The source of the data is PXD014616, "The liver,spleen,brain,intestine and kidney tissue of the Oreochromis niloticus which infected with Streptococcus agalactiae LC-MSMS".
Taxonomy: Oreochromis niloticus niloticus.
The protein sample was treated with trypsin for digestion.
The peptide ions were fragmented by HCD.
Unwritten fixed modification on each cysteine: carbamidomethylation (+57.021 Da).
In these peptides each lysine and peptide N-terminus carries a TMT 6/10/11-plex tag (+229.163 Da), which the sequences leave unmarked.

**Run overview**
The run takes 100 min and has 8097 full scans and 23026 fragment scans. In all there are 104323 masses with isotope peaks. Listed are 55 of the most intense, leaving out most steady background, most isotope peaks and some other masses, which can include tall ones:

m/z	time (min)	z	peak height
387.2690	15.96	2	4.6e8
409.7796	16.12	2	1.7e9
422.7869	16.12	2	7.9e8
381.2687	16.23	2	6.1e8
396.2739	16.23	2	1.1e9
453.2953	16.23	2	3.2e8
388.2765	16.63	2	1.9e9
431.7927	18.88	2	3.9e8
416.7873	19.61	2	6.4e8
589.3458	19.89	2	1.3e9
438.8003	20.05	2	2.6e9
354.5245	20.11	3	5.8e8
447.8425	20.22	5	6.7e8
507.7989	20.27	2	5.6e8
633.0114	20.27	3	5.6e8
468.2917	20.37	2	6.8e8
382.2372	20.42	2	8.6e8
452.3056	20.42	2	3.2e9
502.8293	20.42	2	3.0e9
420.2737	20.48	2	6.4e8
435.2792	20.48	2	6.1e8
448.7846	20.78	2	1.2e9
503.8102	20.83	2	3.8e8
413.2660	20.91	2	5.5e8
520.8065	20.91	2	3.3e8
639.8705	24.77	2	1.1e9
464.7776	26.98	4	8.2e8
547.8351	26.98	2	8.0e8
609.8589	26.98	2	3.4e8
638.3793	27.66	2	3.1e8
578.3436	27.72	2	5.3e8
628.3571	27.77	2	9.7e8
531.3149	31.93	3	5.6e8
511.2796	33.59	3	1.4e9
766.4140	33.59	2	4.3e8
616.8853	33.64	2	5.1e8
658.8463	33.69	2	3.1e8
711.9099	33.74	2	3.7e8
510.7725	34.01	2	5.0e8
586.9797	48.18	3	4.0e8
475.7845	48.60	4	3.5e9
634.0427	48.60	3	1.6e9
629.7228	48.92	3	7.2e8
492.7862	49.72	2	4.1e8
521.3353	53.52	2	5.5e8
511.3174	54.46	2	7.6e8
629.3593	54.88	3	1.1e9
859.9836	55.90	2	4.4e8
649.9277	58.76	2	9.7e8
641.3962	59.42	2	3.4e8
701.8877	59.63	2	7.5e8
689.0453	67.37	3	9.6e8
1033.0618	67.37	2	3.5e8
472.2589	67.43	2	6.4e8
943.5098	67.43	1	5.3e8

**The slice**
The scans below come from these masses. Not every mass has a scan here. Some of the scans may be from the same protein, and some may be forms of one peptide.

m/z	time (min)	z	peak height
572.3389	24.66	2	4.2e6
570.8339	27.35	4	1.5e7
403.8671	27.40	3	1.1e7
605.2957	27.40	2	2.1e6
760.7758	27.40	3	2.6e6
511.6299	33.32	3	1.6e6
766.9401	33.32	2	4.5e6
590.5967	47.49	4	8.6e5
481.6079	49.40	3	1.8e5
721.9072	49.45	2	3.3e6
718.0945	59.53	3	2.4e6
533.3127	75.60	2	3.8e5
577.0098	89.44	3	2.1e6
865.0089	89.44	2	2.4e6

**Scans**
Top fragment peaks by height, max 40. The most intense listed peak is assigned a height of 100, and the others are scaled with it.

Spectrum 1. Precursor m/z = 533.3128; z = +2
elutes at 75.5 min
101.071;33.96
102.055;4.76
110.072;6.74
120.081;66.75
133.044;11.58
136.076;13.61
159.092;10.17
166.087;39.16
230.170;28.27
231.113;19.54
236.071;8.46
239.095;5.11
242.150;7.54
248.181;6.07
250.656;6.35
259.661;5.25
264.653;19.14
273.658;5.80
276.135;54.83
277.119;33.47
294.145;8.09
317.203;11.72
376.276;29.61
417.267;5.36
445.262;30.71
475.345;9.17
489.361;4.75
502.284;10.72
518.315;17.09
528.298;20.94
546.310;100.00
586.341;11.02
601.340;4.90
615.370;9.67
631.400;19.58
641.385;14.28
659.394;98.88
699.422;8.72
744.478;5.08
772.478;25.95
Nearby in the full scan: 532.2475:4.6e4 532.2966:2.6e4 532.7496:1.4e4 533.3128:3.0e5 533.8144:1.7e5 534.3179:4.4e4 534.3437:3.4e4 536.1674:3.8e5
Fragment ions:
y1 +F 166.087
y2 +Q 294.145
b1 +S 317.203
b2 +Q 445.262
b3 +T 546.310
b4 +L 659.394
b5 +L 772.478
y2-H2O 276.135
y2-NH3 277.119
b3-H2O 528.298
b4-H2O 641.385
a2 417.267
a3 518.315
a4 631.400
a5 744.478
LQ internal 242.150
imm Q 101.071
imm F 120.081
whole tag 230.170
Possible peptides:
  SQTLLQF: 99%
Protein: Formin like 1 (FMNL1, A0A669BVR3)

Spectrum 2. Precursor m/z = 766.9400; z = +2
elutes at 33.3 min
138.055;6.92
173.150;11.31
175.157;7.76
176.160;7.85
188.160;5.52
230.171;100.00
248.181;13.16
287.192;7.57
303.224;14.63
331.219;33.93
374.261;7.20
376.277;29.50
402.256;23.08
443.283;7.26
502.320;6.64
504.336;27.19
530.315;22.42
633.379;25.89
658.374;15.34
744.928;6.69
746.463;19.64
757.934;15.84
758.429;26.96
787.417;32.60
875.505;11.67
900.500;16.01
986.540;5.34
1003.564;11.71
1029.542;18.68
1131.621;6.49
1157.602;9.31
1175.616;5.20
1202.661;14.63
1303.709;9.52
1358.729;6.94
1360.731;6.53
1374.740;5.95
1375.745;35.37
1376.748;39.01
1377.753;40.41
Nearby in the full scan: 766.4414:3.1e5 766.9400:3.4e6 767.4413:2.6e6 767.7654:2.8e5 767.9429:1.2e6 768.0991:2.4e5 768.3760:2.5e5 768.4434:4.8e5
Fragment ions:
y1 +K 376.277
y2 +Q 504.336
y3 +E 633.379
y4 +I 746.463
y5 +E 875.505
y6 +Q 1003.564
y7 +Q 1131.621
y8 +A 1202.661
b1 +T 331.219
b2 +A 402.256
b3 +Q 530.315
b4 +Q 658.374
b5 +E 787.417
b6 +I 900.500
b7 +E 1029.542
b8 +Q 1157.602
y6-NH3 986.540
a1 303.224
a2 374.261
a3 502.320
precursor-H2O²⁺ 757.934
precursor-NH3²⁺ 758.429
whole tag 230.171
Possible peptides:
  TAQQEIEQK: 99%
Protein: Formin like 1 (FMNL1, A0A669BVR3)

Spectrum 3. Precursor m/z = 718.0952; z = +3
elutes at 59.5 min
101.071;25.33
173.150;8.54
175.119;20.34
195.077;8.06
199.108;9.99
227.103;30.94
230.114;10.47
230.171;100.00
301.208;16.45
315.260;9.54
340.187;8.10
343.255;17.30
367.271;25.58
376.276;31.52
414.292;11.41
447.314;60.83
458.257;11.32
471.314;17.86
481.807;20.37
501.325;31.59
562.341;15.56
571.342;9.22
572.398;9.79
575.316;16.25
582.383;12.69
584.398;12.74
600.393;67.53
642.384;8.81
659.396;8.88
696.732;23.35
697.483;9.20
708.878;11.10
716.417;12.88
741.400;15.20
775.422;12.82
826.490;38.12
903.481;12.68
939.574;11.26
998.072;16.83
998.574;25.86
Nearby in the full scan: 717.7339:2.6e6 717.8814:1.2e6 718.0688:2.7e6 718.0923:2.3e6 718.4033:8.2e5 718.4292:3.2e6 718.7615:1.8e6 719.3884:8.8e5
Fragment ions:
y1 +K 376.276
y2²⁺ +K 367.271
y4²⁺ +ND 481.807
b1 +L 343.255
b2 +Q 471.314
b3 +L 584.398
b4 +L 697.483
a1 315.260
imm Q 101.071
whole tag 230.171
Possible peptides:
  LQLLSQYDNDKK: 99%
Protein: Formin like 1 (FMNL1, A0A669BVR3)

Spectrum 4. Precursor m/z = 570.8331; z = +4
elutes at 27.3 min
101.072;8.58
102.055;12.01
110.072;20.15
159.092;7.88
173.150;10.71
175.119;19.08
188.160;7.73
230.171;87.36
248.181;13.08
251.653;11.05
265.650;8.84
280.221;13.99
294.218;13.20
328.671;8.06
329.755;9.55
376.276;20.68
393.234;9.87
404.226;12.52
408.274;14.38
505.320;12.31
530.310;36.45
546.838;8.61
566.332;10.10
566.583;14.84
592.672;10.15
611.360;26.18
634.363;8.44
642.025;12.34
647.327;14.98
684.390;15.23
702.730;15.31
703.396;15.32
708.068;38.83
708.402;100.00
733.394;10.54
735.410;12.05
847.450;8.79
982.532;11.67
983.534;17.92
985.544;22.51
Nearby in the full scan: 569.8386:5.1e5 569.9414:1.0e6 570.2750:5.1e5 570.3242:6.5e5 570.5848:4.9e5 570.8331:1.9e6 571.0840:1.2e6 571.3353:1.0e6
Fragment ions:
y1 +K 376.276
y2 +E 505.320
y3 +E 634.363
y4 +T 735.410
y5²⁺ +K 546.838
y6²⁺ +E 611.360
y8²⁺ +ED 733.394
y10²⁺ +VE 847.450
b1²⁺ +K 294.218
b3²⁺ +VE 408.274
b5²⁺ +ED 530.310
b9³⁺ 592.672
precursor-H2O⁴⁺ 566.332
precursor-NH3⁴⁺ 566.583
imm E 102.055
whole tag 230.171
Possible peptides:
  KVEEDEKTEEK: 99%
Protein: Scaffold attachment factor B (SAFB, I3J205)

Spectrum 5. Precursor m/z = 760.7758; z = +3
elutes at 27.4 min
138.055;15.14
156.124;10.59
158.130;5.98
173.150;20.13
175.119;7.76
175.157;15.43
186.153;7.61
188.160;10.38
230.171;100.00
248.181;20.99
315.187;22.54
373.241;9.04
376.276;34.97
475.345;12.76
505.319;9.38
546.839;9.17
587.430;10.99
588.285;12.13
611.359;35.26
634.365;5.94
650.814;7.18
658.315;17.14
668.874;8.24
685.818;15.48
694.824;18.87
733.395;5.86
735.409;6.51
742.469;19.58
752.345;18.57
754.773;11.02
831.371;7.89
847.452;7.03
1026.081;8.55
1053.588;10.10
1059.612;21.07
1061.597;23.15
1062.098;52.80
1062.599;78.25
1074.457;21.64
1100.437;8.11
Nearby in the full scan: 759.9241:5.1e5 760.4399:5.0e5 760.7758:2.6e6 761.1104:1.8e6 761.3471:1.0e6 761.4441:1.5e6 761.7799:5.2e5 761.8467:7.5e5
The same neutral mass as scan 4, at another charge and at about the same time. Shared peaks include that scan's y1, y2, y3, y4, y5²⁺, y6²⁺, y8²⁺ and y10²⁺.
Fragment ions:
y1 +K 376.276
y2 +E 505.319
y3 +E 634.365
y4 +T 735.409
y5²⁺ +K 546.839
y6²⁺ +E 611.359
y7²⁺ +D 668.874
y8²⁺ +E 733.395
y10²⁺ +VE 847.452
b1 +K 587.430
b5 1059.612
precursor-H2O³⁺ 754.773
whole tag 230.171
Possible peptides:
  KVEEDEKTEEK: 99%
Protein: Scaffold attachment factor B (SAFB, I3J205)

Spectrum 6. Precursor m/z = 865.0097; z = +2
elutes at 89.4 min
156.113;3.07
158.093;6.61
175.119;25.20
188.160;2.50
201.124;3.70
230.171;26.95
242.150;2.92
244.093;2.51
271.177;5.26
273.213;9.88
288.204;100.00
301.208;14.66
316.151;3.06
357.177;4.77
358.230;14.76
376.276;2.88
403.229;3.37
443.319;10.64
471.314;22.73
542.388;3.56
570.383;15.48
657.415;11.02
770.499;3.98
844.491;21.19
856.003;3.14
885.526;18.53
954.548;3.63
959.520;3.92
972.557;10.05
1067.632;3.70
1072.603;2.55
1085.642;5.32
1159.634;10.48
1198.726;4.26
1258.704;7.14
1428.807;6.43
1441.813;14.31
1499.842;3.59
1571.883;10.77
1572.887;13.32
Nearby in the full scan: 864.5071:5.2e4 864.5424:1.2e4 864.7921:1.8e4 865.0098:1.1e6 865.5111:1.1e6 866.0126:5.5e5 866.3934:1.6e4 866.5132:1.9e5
Fragment ions:
y1 +R 175.119
y2 +I 288.204
y3 +D 403.229
y7 844.491
y8 +D 959.520
y9 +L 1072.603
y10 +S 1159.634
y11 +V 1258.704
y13 +GL 1428.807
b1 +A 301.208
b2 +G 358.230
b3 +L 471.314
b4 +V 570.383
b5 +S 657.415
b6 +L 770.499
b7 +D 885.526
b8 +S 972.557
b9 +I 1085.642
b10 +L 1198.726
b12 +QD 1441.813
y1-NH3 158.093
y2-NH3 271.177
b8-H2O 954.548
b9-H2O 1067.632
a1 273.213
a3 443.319
a4 542.388
precursor-H2O²⁺ 856.003
SL internal 201.124
LQ internal 242.150
QD internal 244.093
SLD internal 316.151
LQD internal 357.177
whole tag 230.171
Possible peptides:
  AGLVSLDSILQDIR: 99%
Protein: Formin like 1 (FMNL1, A0A669BVR3)

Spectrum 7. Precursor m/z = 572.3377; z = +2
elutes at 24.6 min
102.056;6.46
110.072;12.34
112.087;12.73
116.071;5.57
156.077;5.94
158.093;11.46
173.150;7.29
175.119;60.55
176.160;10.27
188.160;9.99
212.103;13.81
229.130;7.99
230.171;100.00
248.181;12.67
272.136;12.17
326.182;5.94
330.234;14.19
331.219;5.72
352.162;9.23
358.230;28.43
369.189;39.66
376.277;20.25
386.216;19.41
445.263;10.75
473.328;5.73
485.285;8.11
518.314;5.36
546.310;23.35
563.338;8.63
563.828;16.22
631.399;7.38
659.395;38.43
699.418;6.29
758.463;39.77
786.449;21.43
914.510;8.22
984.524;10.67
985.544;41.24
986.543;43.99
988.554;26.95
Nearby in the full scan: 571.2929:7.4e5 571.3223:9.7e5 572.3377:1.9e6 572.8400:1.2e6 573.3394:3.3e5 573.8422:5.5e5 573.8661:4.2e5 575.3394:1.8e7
Fragment ions:
y1 +R 175.119
y3 +PN 386.216
y4 +V 485.285
y6 +TI 699.418
y7 +S 786.449
b1 +Q 358.230
b2 +S 445.263
b3 +T 546.310
b4 +I 659.395
b5 +V 758.463
y1-NH3 158.093
y2-NH3 272.136
y3-NH3 369.189
a1 330.234
a3 518.314
a4 631.399
precursor-H2O²⁺ 563.338
precursor-NH3²⁺ 563.828
PN internal 212.103
imm R-NH3 112.087
whole tag 230.171
Possible peptides:
  QSTIVPNR: 99%
Protein: pyridoxal 5'-phosphate synthase (PNPO, A0A669F7E4)

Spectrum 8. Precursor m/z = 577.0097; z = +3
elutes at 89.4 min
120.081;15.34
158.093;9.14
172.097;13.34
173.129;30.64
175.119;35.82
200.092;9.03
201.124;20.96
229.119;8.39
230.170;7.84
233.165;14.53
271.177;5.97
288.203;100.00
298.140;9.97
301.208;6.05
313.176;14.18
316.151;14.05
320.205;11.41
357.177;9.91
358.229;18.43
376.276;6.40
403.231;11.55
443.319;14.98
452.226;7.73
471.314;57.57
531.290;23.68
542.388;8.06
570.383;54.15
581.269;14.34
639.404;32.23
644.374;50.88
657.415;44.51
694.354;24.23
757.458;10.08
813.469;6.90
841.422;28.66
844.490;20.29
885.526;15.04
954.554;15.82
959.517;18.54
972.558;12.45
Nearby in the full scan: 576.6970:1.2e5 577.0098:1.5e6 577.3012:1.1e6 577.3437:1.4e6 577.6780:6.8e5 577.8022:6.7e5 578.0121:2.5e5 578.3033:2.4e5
Same neutral mass as scan 6, at another charge and at about the same time. Recurring here: that scan's b5, b7, b8, y1, y2, y3, y7 and y8.
Fragment ions:
y1 +R 175.119
y2 +I 288.203
y3 +D 403.231
y4 +Q 531.290
y5 +L 644.374
y6 +I 757.458
y7 +S 844.490
y8 +D 959.517
b1 +A 301.208
b2 +G 358.229
b3 +L 471.314
b4 +V 570.383
b5 +S 657.415
b7 +LD 885.526
b8 +S 972.558
y1-NH3 158.093
y2-NH3 271.177
b5-H2O 639.404
b8-H2O 954.554
a3 443.319
a4 542.388
SL-CO internal 173.129
SL internal 201.124
LD internal 229.119
SLD-H2O internal 298.140
SLD internal 316.151
LQD internal 357.177
whole tag 230.170
Possible peptides:
  AGLVSLDSILQDIR: 99%
Protein: Formin like 1 (FMNL1, A0A669BVR3)

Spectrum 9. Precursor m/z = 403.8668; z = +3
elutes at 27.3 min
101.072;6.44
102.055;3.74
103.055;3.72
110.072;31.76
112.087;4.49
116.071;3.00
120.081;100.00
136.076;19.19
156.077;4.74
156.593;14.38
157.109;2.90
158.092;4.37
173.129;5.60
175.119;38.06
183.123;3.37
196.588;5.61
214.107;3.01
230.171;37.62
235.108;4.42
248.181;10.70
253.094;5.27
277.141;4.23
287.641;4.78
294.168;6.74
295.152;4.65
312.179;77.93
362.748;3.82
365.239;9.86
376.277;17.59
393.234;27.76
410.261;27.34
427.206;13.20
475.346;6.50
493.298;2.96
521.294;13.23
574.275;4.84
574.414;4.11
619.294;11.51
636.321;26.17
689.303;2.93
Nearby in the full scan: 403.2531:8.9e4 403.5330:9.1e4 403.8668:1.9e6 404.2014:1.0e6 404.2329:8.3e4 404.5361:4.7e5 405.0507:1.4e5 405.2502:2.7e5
Fragment ions:
y1 +R 175.119
y2 +H 312.179
y2²⁺ 156.593
y3 +D 427.206
y3²⁺ 214.107
y4 +F 574.275
y4²⁺ 287.641
y5 +D 689.303
b1 +Y 393.234
b2 +Q 521.294
b3 +D 636.321
y1-H2O 157.109
y1-NH3 158.092
y2-H2O 294.168
y2-NH3 295.152
b3-NH3 619.294
a1 365.239
a2 493.298
DH internal 253.094
imm Q 101.072
imm H 110.072
imm R-NH3 112.087
imm F 120.081
imm Y 136.076
whole tag 230.171
Possible peptides:
  YQDFDHR: 99%
Protein: Scaffold attachment factor B (SAFB, I3J205)

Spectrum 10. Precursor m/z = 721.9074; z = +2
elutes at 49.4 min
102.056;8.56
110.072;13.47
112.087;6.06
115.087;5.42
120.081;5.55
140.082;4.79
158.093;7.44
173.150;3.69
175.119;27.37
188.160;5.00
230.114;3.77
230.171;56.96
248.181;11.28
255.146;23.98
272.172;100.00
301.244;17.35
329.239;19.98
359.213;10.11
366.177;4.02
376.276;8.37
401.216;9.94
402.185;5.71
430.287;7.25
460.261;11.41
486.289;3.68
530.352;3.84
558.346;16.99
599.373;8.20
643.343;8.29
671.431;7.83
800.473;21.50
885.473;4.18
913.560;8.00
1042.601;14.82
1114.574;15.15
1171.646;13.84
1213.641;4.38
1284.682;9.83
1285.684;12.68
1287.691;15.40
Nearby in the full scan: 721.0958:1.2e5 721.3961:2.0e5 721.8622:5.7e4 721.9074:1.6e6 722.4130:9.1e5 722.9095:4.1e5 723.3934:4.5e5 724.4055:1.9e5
Fragment ions:
y1 +R 175.119
y2 +P 272.172
y3 +E 401.216
y5 +LE 643.343
y7 +IE 885.473
y9 +TQ 1114.574
b1 +V 329.239
b2 +T 430.287
b3 +Q 558.346
b4 +I 671.431
b5 +E 800.473
b6 +L 913.560
b7 +E 1042.601
b8 +E 1171.646
y1-NH3 158.093
y2-NH3 255.146
a1 301.244
a3 530.352
TQ internal 230.114
imm E 102.056
imm R-NH3 112.087
whole tag 230.171
Possible peptides:
  VTQIELEEPR: 99%
Protein: Pdgfa associated protein 1b (PDAP1, A0A669DPV6)

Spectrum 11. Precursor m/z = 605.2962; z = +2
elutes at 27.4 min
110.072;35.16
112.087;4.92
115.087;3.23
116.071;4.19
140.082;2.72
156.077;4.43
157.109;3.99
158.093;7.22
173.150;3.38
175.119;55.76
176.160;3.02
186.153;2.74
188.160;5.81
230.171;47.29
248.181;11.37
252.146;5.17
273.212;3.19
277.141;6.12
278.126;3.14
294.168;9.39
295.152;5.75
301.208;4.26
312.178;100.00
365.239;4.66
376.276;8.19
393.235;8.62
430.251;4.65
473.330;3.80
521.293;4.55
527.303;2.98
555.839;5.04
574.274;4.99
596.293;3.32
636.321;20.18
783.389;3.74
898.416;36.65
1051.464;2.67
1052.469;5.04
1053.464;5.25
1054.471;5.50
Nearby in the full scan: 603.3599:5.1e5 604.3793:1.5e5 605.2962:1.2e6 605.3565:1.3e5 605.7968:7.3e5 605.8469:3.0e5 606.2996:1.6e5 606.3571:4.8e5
Same neutral mass as scan 9, at another charge and at about the same time. Shared peaks include that scan's b1, b2, b3, y1, y2 and y4.
Fragment ions:
y1 +R 175.119
y2 +H 312.178
y4 +FD 574.274
b1 +Y 393.235
b2 +Q 521.293
b3 +D 636.321
b4 +F 783.389
b5 +D 898.416
y1-H2O 157.109
y1-NH3 158.093
y2-H2O 294.168
y2-NH3 295.152
a1 365.239
precursor-H2O²⁺ 596.293
imm H 110.072
imm R-NH3 112.087
whole tag 230.171
Possible peptides:
  YQDFDHR: 99%
Protein: Scaffold attachment factor B (SAFB, I3J205)

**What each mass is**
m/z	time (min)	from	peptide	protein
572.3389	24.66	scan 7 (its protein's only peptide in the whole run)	QSTIVPNR	PNPO (rests on one peptide)
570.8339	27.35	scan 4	KVEEDEKTEEK	SAFB
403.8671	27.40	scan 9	YQDFDHR	SAFB
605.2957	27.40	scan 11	YQDFDHR	SAFB
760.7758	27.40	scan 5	KVEEDEKTEEK	SAFB
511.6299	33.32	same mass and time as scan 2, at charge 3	TAQQEIEQK	FMNL1
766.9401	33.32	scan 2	TAQQEIEQK	FMNL1
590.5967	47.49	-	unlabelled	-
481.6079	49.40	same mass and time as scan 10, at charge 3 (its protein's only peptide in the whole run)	VTQIELEEPR	PDAP1 (rests on one peptide)
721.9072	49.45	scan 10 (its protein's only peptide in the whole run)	VTQIELEEPR	PDAP1 (rests on one peptide)
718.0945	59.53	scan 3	LQLLSQYDNDKK	FMNL1
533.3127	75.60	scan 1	SQTLLQF	FMNL1
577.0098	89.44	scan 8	AGLVSLDSILQDIR	FMNL1
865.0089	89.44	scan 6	AGLVSLDSILQDIR	FMNL1

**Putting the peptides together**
- Scans 1, 2, 3, 6 and 8: 4 peptides of Formin like 1 (FMNL1, A0A669BVR3). These scans cover residues 25-36, 765-771, 796-809 and 888-896 of its 978 residues.
- Scans 4, 5, 9 and 11: 2 peptides of Scaffold attachment factor B (SAFB, I3J205). These scans cover residues 318-328 and 714-720 of its 849 residues.